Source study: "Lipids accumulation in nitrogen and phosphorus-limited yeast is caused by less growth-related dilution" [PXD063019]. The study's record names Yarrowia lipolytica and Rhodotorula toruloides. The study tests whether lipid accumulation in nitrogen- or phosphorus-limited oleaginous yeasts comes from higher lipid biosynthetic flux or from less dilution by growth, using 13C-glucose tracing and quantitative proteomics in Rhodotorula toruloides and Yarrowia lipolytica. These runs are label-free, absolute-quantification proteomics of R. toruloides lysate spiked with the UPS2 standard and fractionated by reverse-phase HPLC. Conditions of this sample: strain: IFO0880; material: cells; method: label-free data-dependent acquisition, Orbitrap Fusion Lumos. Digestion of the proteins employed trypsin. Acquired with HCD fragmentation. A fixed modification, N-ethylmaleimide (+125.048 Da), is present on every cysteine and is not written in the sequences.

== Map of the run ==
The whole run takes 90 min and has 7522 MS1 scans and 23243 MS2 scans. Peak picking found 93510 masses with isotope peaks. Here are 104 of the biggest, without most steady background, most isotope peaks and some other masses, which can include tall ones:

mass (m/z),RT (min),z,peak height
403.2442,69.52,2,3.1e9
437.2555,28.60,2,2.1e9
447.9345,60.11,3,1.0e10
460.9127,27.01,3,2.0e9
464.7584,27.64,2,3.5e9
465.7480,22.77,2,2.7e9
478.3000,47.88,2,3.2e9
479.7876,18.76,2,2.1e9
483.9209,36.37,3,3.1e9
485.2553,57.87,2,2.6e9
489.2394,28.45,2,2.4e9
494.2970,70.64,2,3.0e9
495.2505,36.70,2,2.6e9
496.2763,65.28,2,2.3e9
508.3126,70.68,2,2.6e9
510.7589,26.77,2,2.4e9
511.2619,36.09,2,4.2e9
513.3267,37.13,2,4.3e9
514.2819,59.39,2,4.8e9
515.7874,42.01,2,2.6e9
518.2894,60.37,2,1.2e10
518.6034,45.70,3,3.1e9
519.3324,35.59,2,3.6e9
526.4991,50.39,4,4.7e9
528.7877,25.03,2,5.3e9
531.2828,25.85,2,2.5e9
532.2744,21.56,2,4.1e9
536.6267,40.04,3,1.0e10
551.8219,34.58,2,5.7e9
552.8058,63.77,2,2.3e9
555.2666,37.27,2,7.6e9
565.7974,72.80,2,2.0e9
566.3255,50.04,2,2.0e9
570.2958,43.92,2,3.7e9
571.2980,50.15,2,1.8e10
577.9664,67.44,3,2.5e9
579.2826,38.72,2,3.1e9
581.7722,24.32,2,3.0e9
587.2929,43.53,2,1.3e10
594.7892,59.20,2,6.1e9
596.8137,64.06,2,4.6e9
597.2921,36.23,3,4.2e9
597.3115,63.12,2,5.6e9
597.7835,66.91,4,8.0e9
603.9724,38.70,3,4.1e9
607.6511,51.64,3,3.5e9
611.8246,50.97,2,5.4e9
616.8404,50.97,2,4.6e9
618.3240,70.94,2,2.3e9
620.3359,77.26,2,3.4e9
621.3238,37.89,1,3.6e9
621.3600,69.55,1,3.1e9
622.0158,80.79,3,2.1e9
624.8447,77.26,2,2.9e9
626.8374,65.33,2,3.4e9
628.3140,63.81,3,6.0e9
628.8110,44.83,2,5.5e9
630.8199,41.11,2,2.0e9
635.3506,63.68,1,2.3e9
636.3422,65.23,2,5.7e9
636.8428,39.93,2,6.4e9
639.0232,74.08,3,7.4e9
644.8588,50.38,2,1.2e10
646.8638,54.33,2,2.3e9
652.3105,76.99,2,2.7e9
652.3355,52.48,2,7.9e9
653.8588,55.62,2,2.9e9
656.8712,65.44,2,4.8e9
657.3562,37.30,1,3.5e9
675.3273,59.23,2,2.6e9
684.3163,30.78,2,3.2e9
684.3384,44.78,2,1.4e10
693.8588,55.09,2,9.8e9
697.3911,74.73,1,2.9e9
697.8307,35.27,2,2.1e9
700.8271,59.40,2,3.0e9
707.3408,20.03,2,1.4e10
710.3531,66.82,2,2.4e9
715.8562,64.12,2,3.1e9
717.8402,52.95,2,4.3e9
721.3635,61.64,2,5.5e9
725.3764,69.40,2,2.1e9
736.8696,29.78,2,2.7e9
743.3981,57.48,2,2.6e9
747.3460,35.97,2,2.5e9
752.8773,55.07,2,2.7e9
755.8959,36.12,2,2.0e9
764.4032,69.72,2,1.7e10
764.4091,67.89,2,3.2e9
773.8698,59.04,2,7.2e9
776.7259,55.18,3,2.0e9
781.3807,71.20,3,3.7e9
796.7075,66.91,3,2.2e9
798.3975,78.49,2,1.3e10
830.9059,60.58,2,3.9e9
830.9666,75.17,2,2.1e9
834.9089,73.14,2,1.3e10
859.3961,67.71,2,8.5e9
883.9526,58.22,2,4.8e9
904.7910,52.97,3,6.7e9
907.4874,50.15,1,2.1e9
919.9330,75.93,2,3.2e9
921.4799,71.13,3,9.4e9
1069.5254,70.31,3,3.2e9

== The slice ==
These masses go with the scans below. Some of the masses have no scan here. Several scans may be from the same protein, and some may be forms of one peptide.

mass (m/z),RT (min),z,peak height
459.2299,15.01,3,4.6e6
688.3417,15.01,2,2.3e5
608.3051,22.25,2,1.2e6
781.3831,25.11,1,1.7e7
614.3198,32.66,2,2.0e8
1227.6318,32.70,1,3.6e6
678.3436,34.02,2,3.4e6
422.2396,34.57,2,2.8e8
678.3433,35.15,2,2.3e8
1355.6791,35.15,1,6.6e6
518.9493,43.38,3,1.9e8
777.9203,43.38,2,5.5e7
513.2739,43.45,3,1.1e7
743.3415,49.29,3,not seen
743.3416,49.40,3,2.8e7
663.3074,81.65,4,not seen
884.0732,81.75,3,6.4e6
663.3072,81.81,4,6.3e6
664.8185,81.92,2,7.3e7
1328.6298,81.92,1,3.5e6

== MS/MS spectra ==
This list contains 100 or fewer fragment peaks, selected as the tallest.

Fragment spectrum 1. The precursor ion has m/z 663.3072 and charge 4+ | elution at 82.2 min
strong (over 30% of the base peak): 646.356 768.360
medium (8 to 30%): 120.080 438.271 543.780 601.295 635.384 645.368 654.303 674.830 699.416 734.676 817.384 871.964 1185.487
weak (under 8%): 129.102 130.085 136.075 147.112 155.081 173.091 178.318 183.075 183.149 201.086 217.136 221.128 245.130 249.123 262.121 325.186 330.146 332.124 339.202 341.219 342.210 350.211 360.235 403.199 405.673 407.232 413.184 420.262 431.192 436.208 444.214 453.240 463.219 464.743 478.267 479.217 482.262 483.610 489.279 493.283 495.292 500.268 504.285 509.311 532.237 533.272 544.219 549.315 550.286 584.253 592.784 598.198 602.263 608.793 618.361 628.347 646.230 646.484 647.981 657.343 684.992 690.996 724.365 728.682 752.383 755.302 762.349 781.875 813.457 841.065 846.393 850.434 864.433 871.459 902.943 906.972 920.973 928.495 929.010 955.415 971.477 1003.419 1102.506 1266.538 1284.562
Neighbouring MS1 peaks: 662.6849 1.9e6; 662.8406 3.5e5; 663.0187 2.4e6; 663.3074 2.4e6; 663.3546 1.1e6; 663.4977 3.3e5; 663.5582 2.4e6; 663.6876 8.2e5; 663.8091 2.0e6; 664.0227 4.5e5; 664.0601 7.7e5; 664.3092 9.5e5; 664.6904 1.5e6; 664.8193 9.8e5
Proposed peptide: EAFTMEHLEDVFDSADNPLEGRK
Chance of being right: 99%
From: DNA-directed RNA polymerase (FGENESH: predicted gene_13.228, A0A0K3CPA8)
Peak assignments: 120.08 immonium F | 129.10 y1-H2O | 130.09 y1-NH3 | 147.11 y1 | 173.09 a2 | 183.08 b2-H2O | 201.09 b2 | 221.13 internal FT-CO | 249.12 internal FT | 325.19 internal NPL | 330.15 b3-H2O | 350.21 y6^2+ | 360.24 y3 | 407.23 y7^2+ | 431.19 b4-H2O | 464.74 y8^2+ | 489.28 y4 | 500.27 y9^2+ | 543.78 y10^2+ | 592.78 y11-NH3^2+ | 601.30 y11^2+ | 602.26 b10^2+ | 647.98 y17^3+ | 674.83 y12^2+ | 691.00 y18^3+ | 699.42 y6 | 724.37 y13^2+ | 734.68 y19^3+ | 768.36 y20^3+ | 781.88 y14^2+ | 813.46 y7 | 817.38 y21^3+ | 841.07 y22^3+ | 846.39 y15^2+ | 902.94 y16^2+ | 928.50 y8 | 971.48 y17^2+ | 1185.49 b10-H2O | 1284.56 b11-H2O

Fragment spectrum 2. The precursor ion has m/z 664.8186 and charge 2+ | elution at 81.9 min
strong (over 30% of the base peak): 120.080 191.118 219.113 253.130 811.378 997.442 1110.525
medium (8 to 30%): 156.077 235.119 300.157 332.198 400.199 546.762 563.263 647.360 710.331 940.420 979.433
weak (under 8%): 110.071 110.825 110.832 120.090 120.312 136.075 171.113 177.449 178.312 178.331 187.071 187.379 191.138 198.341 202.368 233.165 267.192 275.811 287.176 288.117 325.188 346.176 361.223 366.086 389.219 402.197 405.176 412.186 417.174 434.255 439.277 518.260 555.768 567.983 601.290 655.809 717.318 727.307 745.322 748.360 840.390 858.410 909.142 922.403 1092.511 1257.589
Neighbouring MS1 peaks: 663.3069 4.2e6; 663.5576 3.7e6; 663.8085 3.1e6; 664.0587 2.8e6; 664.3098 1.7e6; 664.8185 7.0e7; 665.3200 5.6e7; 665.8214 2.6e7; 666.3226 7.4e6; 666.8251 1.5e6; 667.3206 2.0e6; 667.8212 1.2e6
Proposed peptide: AFLGETFYFPH
Chance of being right: 99%
From: DNA-directed RNA polymerase (FGENESH: predicted gene_13.228, A0A0K3CPA8)
Peak assignments: 110.07 immonium H | 120.08 immonium F | 136.08 immonium Y | 156.08 y1 | 171.11 internal LG | 187.07 internal GE | 191.12 a2 | 219.11 b2 | 235.12 y2-H2O | 253.13 y2 | 288.12 internal GET | 300.16 internal LGE | 332.20 b3 | 361.22 a4 | 389.22 b4 | 400.20 y3 | 412.19 internal TFY | 518.26 b5 | 546.76 y9-H2O^2+ | 555.77 y9^2+ | 563.26 y4 | 655.81 precursor-H2O^2+ | 710.33 y5 | 748.36 b7-H2O | 811.38 y6 | 922.40 y7-H2O | 940.42 y7 | 979.43 y8-H2O | 997.44 y8 | 1092.51 y9-H2O | 1110.53 y9 | 1257.59 y10

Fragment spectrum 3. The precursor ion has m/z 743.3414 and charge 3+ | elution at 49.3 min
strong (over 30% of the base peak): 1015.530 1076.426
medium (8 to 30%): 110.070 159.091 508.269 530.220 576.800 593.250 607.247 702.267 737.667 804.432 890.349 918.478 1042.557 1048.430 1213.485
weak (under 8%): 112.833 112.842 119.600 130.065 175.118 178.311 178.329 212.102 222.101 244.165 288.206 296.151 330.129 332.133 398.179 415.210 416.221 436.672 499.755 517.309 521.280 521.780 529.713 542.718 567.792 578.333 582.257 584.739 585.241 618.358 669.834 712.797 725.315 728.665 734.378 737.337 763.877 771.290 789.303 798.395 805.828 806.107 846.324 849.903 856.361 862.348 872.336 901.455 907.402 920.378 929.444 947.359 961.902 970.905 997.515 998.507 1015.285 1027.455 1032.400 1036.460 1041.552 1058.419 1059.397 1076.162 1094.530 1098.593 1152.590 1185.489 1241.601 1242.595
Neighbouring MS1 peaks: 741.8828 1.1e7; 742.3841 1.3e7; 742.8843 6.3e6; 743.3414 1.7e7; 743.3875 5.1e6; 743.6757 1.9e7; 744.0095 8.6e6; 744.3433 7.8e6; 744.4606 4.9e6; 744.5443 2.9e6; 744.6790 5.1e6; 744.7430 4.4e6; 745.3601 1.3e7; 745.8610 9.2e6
Proposed peptide: REEDGDSTWHPNWTQTIR
Chance of being right: 99%
From: DNA-directed RNA polymerase (FGENESH: predicted gene_13.228, A0A0K3CPA8)
Peak assignments: 110.07 immonium H | 159.09 immonium W | 175.12 y1 | 212.10 internal PN | 288.21 y2 | 436.67 b8-H2O^2+ | 499.76 y8-NH3^2+ | 508.27 y8^2+ | 517.31 y4 | 529.71 b9-H2O^2+ | 530.22 b4 | 567.79 y9-H2O^2+ | 576.80 y9^2+ | 607.25 b10^2+ | 618.36 y5 | 669.83 y10^2+ | 702.27 b6 | 712.80 b12^2+ | 737.34 precursor-H2O^3+ | 737.67 precursor-NH3^3+ | 763.88 y12^2+ | 771.29 b7-H2O | 789.30 b7 | 804.43 y6 | 805.83 b13^2+ | 849.90 y14^2+ | 856.36 b14^2+ | 862.35 a8 | 872.34 b8-H2O | 890.35 b8 | 901.46 y7-NH3 | 918.48 y7 | 920.38 b15^2+ | 961.90 b16-H2O^2+ | 970.91 b16^2+ | 997.52 y8-H2O | 998.51 y8-NH3 | 1015.53 y8 | 1027.46 b17^2+ | 1036.46 y17^2+ | 1048.43 a9 | 1058.42 b9-H2O | 1059.40 b9-NH3 | 1076.43 b9 | 1152.59 y9 | 1185.49 a10 | 1213.49 b10

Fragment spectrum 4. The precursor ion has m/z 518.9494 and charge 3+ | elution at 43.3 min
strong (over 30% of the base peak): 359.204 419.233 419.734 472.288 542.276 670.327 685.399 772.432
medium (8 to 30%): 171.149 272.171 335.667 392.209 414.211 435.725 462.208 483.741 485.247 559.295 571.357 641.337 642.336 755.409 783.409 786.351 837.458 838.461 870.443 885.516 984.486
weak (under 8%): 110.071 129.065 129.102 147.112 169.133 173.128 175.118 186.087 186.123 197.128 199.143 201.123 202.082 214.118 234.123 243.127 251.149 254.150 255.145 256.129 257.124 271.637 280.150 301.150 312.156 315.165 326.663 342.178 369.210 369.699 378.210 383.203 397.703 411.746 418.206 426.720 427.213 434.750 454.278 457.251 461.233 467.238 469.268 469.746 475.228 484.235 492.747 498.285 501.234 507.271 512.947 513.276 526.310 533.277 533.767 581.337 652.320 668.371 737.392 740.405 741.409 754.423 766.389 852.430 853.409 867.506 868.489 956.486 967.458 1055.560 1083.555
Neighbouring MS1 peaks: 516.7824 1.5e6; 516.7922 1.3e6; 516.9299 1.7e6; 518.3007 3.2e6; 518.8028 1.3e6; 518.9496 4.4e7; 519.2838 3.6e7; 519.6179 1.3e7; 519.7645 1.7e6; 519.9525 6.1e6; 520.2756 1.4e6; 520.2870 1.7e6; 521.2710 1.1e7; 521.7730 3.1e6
Proposed peptide: RAGEAGQLSNVLSPR
Chance of being right: 99%
From: DNA-directed RNA polymerase (FGENESH: predicted gene_13.228, A0A0K3CPA8)
Peak assignments: 129.07 internal AG | 173.13 internal LS-CO | 175.12 y1 | 186.09 internal GQ | 186.12 internal NV-CO | 201.12 internal LS | 202.08 internal SN | 214.12 internal NV | 234.12 b5-H2O^2+ | 243.13 b5^2+ | 255.15 y2-NH3 | 257.12 internal AGQ | 271.64 b6^2+ | 272.17 y2 | 301.15 internal SNV | 315.17 internal LSN | 326.66 b7-H2O^2+ | 335.67 b7^2+ | 342.18 y3-NH3 | 359.20 y3 | 378.21 y7-NH3^2+ | 383.20 b8-H2O^2+ | 392.21 b8^2+ | 414.21 b4 | 426.72 b9-H2O^2+ | 427.21 b9-NH3^2+ | 434.75 y8-NH3^2+ | 435.73 b9^2+ | 454.28 y4-H2O | 457.25 a5 | 467.24 b5-H2O | 472.29 y4 | 483.74 b10-H2O^2+ | 484.24 b10-NH3^2+ | 485.25 b5 | 492.75 b10^2+ | 498.29 y9-H2O^2+ | 512.95 precursor-H2O^3+ | 513.28 precursor-NH3^3+ | 533.28 b11-H2O^2+ | 533.77 b11-NH3^2+ | 571.36 y5 | 642.34 b13^2+ | 652.32 b7-H2O | 668.37 y6-NH3 | 670.33 b7 | 685.40 y6 | 754.42 y7-H2O | 755.41 y7-NH3 | 766.39 b8-NH3 | 772.43 y7 | 783.41 b8 | 852.43 b9-H2O | 853.41 b9-NH3 | 867.51 y8-H2O | 868.49 y8-NH3 | 870.44 b9 | 885.52 y8 | 956.49 a10 | 967.46 b10-NH3 | 984.49 b10 | 1055.56 a11 | 1083.56 b11

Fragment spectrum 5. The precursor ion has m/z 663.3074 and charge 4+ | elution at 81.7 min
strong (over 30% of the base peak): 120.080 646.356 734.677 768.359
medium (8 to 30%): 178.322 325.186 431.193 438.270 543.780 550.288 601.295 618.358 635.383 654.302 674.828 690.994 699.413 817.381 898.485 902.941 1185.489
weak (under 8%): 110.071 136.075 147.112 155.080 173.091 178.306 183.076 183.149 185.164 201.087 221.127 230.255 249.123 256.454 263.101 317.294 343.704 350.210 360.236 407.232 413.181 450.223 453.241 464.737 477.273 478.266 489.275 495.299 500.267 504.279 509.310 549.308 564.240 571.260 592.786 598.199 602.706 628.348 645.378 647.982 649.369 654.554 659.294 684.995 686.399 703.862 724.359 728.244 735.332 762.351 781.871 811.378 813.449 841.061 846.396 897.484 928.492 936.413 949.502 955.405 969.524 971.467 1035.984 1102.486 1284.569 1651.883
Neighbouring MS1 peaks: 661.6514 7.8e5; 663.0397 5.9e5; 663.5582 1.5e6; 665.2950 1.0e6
Same precursor as scan 1. Shared peaks include that scan's y16^2+, y17^2+, y17^3+, y18^3+, y19^3+, y20^3+, y21^3+ and y22^3+.
Proposed peptide: EAFTMEHLEDVFDSADNPLEGRK
Chance of being right: 99%
From: DNA-directed RNA polymerase (FGENESH: predicted gene_13.228, A0A0K3CPA8)
Peak assignments: 110.07 immonium H | 120.08 immonium F | 147.11 y1 | 173.09 a2 | 183.08 b2-H2O | 201.09 b2 | 221.13 internal FT-CO | 249.12 internal FT | 263.10 internal FD | 325.19 internal NPL | 350.21 y6^2+ | 360.24 y3 | 407.23 y7^2+ | 431.19 b4-H2O | 450.22 y12^3+ | 489.28 y4 | 500.27 y9^2+ | 543.78 y10^2+ | 592.79 y11-NH3^2+ | 601.30 y11^2+ | 647.98 y17^3+ | 674.83 y12^2+ | 690.99 y18^3+ | 699.41 y6 | 724.36 y13^2+ | 734.68 y19^3+ | 768.36 y20^3+ | 781.87 y14^2+ | 813.45 y7 | 817.38 y21^3+ | 841.06 y22^3+ | 846.40 y15^2+ | 902.94 y16^2+ | 928.49 y8 | 971.47 y17^2+ | 1035.98 y18^2+ | 1185.49 b10-H2O | 1284.57 b11-H2O

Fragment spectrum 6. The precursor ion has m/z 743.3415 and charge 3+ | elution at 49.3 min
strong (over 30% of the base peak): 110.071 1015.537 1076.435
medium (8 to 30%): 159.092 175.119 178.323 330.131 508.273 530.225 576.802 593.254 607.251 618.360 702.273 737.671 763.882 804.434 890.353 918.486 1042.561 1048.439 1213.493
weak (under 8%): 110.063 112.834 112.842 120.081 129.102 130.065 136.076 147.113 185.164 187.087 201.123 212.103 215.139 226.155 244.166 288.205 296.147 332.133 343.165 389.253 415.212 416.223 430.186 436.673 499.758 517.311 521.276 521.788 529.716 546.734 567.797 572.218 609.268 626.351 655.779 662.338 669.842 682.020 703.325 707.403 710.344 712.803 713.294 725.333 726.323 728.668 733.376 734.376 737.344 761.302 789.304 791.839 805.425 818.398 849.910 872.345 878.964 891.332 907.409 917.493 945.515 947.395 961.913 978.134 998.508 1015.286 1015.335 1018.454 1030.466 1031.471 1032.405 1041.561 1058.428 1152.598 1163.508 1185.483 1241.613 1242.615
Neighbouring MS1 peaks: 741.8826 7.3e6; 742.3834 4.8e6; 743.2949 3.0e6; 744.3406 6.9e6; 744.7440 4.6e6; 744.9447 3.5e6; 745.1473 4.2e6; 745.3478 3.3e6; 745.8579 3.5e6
The same precursor as scan 3 and at about the same time. Shared peaks include scan 3's y7, y8, y8^2+, y9, y9^2+, y10^2+, y12^2+ and y14^2+.
Proposed peptide: REEDGDSTWHPNWTQTIR
Chance of being right: 99%
From: DNA-directed RNA polymerase (FGENESH: predicted gene_13.228, A0A0K3CPA8)
Peak assignments: 110.07 immonium H | 159.09 immonium W | 175.12 y1 | 212.10 internal PN | 215.14 internal TI | 288.21 y2 | 389.25 y3 | 436.67 b8-H2O^2+ | 499.76 y8-NH3^2+ | 508.27 y8^2+ | 517.31 y4 | 529.72 b9-H2O^2+ | 530.23 b4 | 567.80 y9-H2O^2+ | 576.80 y9^2+ | 607.25 b10^2+ | 618.36 y5 | 655.78 b11^2+ | 669.84 y10^2+ | 702.27 b6 | 712.80 b12^2+ | 737.34 precursor-H2O^3+ | 737.67 precursor-NH3^3+ | 763.88 y12^2+ | 789.30 b7 | 804.43 y6 | 849.91 y14^2+ | 872.35 b8-H2O | 890.35 b8 | 918.49 y7 | 961.91 b16-H2O^2+ | 998.51 y8-NH3 | 1015.54 y8 | 1018.45 b17-H2O^2+ | 1048.44 a9 | 1058.43 b9-H2O | 1076.44 b9 | 1152.60 y9 | 1213.49 b10

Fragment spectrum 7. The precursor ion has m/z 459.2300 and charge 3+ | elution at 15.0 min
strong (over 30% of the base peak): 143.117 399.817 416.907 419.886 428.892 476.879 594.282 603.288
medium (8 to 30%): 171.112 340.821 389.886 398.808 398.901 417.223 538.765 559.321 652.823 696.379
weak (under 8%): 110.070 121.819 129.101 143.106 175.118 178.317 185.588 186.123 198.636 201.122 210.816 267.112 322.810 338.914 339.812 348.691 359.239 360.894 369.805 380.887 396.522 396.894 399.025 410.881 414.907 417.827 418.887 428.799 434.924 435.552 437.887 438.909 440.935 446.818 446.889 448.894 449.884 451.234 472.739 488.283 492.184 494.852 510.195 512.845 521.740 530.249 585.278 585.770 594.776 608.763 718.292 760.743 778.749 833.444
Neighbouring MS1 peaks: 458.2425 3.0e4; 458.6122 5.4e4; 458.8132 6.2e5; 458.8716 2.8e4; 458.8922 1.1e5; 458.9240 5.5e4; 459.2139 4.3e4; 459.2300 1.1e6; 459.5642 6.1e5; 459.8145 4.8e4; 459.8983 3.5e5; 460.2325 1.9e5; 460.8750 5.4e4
Proposed peptide: AVENEHHAEALR
Chance of being right: 95%
From: DNA-directed RNA polymerase (FGENESH: predicted gene_13.228, A0A0K3CPA8)
Peak assignments: 110.07 immonium H | 143.12 a2 | 171.11 b2 | 175.12 y1 | 348.69 y6^2+ | 359.24 y3 | 417.22 y7^2+ | 435.55 y11^3+ | 472.74 y8-H2O^2+ | 488.28 y4 | 510.20 internal ENEH | 530.25 y9-NH3^2+ | 538.77 y9^2+ | 559.32 y5 | 594.28 y10-H2O^2+ | 594.78 y10-NH3^2+ | 603.29 y10^2+ | 652.82 y11^2+ | 696.38 y6 | 833.44 y7

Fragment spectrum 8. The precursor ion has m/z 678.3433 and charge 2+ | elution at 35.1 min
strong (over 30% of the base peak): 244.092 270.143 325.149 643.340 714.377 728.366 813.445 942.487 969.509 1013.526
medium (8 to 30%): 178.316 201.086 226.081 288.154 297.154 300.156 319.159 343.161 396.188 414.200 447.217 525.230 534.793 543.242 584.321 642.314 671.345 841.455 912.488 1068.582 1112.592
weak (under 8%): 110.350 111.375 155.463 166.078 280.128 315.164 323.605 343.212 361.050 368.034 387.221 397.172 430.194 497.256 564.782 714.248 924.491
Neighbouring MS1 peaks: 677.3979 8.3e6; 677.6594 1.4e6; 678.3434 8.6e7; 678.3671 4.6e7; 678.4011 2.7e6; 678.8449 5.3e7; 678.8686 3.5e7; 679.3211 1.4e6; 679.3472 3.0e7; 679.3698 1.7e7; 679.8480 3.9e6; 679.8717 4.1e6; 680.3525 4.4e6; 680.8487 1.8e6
Proposed peptide: ENVAEVAPVQGDK
Chance of being right: 99%
From: DNA-directed RNA polymerase (FGENESH: predicted gene_13.228, A0A0K3CPA8)
Peak assignments: 201.09 internal AE | 226.08 b2-H2O | 244.09 b2 | 300.16 internal VAE | 315.16 a3 | 319.16 y3 | 325.15 b3-H2O | 343.16 b3 | 396.19 b4-H2O | 397.17 b4-NH3 | 414.20 b4 | 430.19 y4-NH3 | 447.22 y4 | 525.23 b5-H2O | 543.24 b5 | 642.31 b6 | 643.34 y6 | 714.38 y7 | 813.45 y8 | 924.49 y9-H2O | 942.49 y9 | 1013.53 y10 | 1112.59 y11
Probable co-eluting peptide: STVVGAIGSAAHASK (2+, m/z 678.37): 288.15 b3 | 387.22 b4 | 671.35 y7 | 728.37 y8 | 841.46 y9 | 912.49 y10 | 969.51 y11 | 1068.58 y12

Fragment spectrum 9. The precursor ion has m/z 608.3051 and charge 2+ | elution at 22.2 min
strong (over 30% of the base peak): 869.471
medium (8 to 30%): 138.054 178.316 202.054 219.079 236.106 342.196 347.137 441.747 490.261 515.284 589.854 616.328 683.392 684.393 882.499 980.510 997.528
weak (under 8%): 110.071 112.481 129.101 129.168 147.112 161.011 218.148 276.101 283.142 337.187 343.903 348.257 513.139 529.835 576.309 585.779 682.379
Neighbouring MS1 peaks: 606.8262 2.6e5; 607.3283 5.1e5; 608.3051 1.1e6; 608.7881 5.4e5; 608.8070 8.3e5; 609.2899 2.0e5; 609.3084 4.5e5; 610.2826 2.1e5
Proposed peptide: AM(+15.99)QPGVTPAEAK
Chance of being right: 99%
From: DNA-directed RNA polymerase (FGENESH: predicted gene_13.228, A0A0K3CPA8)
Peak assignments: 129.10 y1-H2O | 147.11 y1 | 218.15 y2 | 219.08 b2 | 276.10 internal M(+15.99)Q | 283.14 b3-CH4SO | 347.14 b3 | 490.26 y10-H2O^2+ | 515.28 y5 | 576.31 precursor-CH4SO^2+ | 616.33 y6 | 869.47 y9 | 980.51 y10-NH3 | 997.53 y10

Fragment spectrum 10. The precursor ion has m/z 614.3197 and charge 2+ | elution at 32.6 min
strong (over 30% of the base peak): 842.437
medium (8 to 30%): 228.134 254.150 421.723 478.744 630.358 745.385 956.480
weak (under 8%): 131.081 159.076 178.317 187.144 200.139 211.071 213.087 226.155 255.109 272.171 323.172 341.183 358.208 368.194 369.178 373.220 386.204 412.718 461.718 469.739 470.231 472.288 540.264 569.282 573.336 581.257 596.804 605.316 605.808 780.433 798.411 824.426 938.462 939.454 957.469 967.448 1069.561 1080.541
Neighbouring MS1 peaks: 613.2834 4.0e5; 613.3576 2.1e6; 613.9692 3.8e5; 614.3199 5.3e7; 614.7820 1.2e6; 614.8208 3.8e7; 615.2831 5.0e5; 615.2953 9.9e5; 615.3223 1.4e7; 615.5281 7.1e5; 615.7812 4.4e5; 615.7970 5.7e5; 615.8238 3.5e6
Proposed peptide: GTINPDGTVTPR
Chance of being right: 99%
From: DNA-directed RNA polymerase (FGENESH: predicted gene_13.228, A0A0K3CPA8)
Peak assignments: 131.08 a2 | 159.08 b2 | 200.14 internal IN-CO | 213.09 internal PD | 228.13 internal IN | 254.15 b3-H2O | 272.17 y2 | 358.21 a4 | 368.19 b4-H2O | 369.18 b4-NH3 | 373.22 y3 | 386.20 b4 | 412.72 y8-H2O^2+ | 421.72 y8^2+ | 469.74 y9-H2O^2+ | 470.23 y9-NH3^2+ | 472.29 y4 | 478.74 y9^2+ | 573.34 y5 | 581.26 b6-NH3 | 605.32 precursor-H2O^2+ | 605.81 precursor-NH3^2+ | 630.36 y6 | 745.39 y7 | 824.43 y8-H2O | 842.44 y8 | 938.46 b10-H2O | 1069.56 y10

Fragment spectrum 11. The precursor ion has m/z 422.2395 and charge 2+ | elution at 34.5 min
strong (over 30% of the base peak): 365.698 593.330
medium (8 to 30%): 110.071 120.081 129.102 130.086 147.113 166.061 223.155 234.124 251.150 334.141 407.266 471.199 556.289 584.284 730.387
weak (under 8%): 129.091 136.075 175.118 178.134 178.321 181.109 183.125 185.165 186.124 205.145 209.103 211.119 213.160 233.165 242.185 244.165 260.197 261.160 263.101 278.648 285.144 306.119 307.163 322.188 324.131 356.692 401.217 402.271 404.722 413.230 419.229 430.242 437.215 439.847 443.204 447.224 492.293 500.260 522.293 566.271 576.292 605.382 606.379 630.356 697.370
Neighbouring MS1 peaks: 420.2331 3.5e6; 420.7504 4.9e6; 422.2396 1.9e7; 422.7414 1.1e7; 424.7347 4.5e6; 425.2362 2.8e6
Proposed peptide: IHADFIK
Chance of being right: 99%
From: DNA-directed RNA polymerase (FGENESH: predicted gene_13.228, A0A0K3CPA8)
Peak assignments: 110.07 immonium H | 120.08 immonium F | 129.10 y1-H2O | 130.09 y1-NH3 | 147.11 y1 | 181.11 internal HA-CO | 209.10 internal HA | 223.16 a2 | 233.17 internal FI-CO | 242.19 y2-H2O | 251.15 b2 | 260.20 y2 | 261.16 internal FI | 263.10 internal DF | 322.19 b3 | 324.13 internal HAD | 334.14 internal ADF | 356.69 y6-H2O^2+ | 365.70 y6^2+ | 407.27 y3 | 413.23 precursor-H2O^2+ | 437.22 b4 | 447.22 internal ADFI | 471.20 internal HADF | 522.29 y4 | 556.29 a5 | 566.27 b5-H2O | 584.28 b5 | 593.33 y5 | 697.37 b6 | 730.39 y6

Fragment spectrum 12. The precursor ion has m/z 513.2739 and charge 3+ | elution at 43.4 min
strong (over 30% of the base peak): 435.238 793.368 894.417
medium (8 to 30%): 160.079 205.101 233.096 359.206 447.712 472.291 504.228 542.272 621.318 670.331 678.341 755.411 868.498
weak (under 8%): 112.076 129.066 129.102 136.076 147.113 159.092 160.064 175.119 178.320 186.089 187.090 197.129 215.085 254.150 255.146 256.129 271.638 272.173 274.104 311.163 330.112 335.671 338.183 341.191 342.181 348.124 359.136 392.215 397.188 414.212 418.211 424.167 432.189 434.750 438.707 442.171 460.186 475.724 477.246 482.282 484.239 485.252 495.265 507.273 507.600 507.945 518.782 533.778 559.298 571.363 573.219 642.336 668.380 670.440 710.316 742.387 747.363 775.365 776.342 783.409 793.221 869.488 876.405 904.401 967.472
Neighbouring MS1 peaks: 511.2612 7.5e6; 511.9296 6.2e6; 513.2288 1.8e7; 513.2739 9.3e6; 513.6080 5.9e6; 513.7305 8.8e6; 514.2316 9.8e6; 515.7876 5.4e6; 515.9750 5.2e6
Against scan 4, the neutral mass is about 17.03 Da lighter. Recurring here: that scan's b7^2+, b8, b8^2+, y1, y2, y3, y4 and y5. Shifted by that mass, divided by the ion's charge: that scan's b10 to 967.47, b10^2+ to 484.24, y6 to 668.38, y7 to 755.41, y8 to 868.50.
Proposed peptide: RAGEAGQLSN(-17.03)VLSPR
Chance of being right: 75%
From: DNA-directed RNA polymerase (FGENESH: predicted gene_13.228, A0A0K3CPA8), if the peptide is right
Peak assignments: 175.12 y1 | 255.15 y2-NH3 | 271.64 b6^2+ | 272.17 y2 | 335.67 b7^2+ | 341.19 y3-H2O | 342.18 y3-NH3 | 359.21 y3 | 392.22 b8^2+ | 397.19 b4-NH3 | 414.21 b4 | 434.75 y8^2+ | 472.29 y4 | 475.72 b10-NH3^2+ | 484.24 b10^2+ | 485.25 b5 | 507.27 precursor-H2O^3+ | 507.60 precursor-NH3^3+ | 518.78 y10-NH3^2+ | 533.78 b11^2+ | 542.27 b6 | 571.36 y5 | 642.34 a7 | 668.38 y6 | 670.33 b7 | 755.41 y7 | 783.41 b8 | 868.50 y8 | 967.47 b10

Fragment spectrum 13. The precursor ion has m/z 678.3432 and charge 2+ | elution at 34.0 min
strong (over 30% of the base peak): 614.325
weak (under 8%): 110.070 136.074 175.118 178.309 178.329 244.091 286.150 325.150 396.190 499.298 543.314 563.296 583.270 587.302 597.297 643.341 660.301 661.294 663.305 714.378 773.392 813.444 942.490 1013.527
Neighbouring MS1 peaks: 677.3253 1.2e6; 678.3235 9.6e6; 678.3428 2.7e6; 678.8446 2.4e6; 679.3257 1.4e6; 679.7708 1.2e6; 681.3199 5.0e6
Same precursor as scan 8. The peaks in common include scan 8's b2, y6, y7, y8, y9 and y10.
Proposed peptide: ENVAEVAPVQGDK
Chance of being right: 90%
From: DNA-directed RNA polymerase (FGENESH: predicted gene_13.228, A0A0K3CPA8)
Peak assignments: 244.09 b2 | 325.15 b3-H2O | 396.19 b4-H2O | 643.34 y6 | 714.38 y7 | 813.44 y8 | 942.49 y9 | 1013.53 y10

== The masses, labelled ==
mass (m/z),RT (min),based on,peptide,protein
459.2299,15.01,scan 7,AVENEHHAEALR,DNA-directed RNA polymerase (A0A0K3CPA8)
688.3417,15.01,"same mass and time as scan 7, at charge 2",AVENEHHAEALR,DNA-directed RNA polymerase (A0A0K3CPA8)
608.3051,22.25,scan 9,AM(+15.99)QPGVTPAEAK,DNA-directed RNA polymerase (A0A0K3CPA8)
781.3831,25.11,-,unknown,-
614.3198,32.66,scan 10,GTINPDGTVTPR,DNA-directed RNA polymerase (A0A0K3CPA8)
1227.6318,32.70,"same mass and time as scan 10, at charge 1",GTINPDGTVTPR,DNA-directed RNA polymerase (A0A0K3CPA8)
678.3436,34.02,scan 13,ENVAEVAPVQGDK,DNA-directed RNA polymerase (A0A0K3CPA8)
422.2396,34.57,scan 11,IHADFIK,DNA-directed RNA polymerase (A0A0K3CPA8)
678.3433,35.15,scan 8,ENVAEVAPVQGDK,DNA-directed RNA polymerase (A0A0K3CPA8)
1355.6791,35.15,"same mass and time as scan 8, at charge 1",ENVAEVAPVQGDK,DNA-directed RNA polymerase (A0A0K3CPA8)
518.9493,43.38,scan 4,RAGEAGQLSNVLSPR,DNA-directed RNA polymerase (A0A0K3CPA8)
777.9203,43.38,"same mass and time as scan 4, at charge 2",RAGEAGQLSNVLSPR,DNA-directed RNA polymerase (A0A0K3CPA8)
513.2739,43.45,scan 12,RAGEAGQLSN(-17.03)VLSPR (uncertain),"DNA-directed RNA polymerase (A0A0K3CPA8), if the peptide is right"
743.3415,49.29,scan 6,REEDGDSTWHPNWTQTIR,DNA-directed RNA polymerase (A0A0K3CPA8)
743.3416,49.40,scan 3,REEDGDSTWHPNWTQTIR,DNA-directed RNA polymerase (A0A0K3CPA8)
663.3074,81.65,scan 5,EAFTMEHLEDVFDSADNPLEGRK,DNA-directed RNA polymerase (A0A0K3CPA8)
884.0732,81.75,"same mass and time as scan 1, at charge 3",EAFTMEHLEDVFDSADNPLEGRK,DNA-directed RNA polymerase (A0A0K3CPA8)
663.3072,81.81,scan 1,EAFTMEHLEDVFDSADNPLEGRK,DNA-directed RNA polymerase (A0A0K3CPA8)
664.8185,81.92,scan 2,AFLGETFYFPH,DNA-directed RNA polymerase (A0A0K3CPA8)
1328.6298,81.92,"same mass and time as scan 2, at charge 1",AFLGETFYFPH,DNA-directed RNA polymerase (A0A0K3CPA8)

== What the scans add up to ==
- Scans 1, 2, 3, 4, 5, 6, 7, 8, 9, 10, 11 and 13: 9 peptides of DNA-directed RNA polymerase (FGENESH: predicted gene_13.228, A0A0K3CPA8). These scans cover residues 127-148, 154-165, 318-330, 479-490, 509-520, 537-554, 772-782 and 844-866 of its 1343 residues. Scan 12 may belong here too.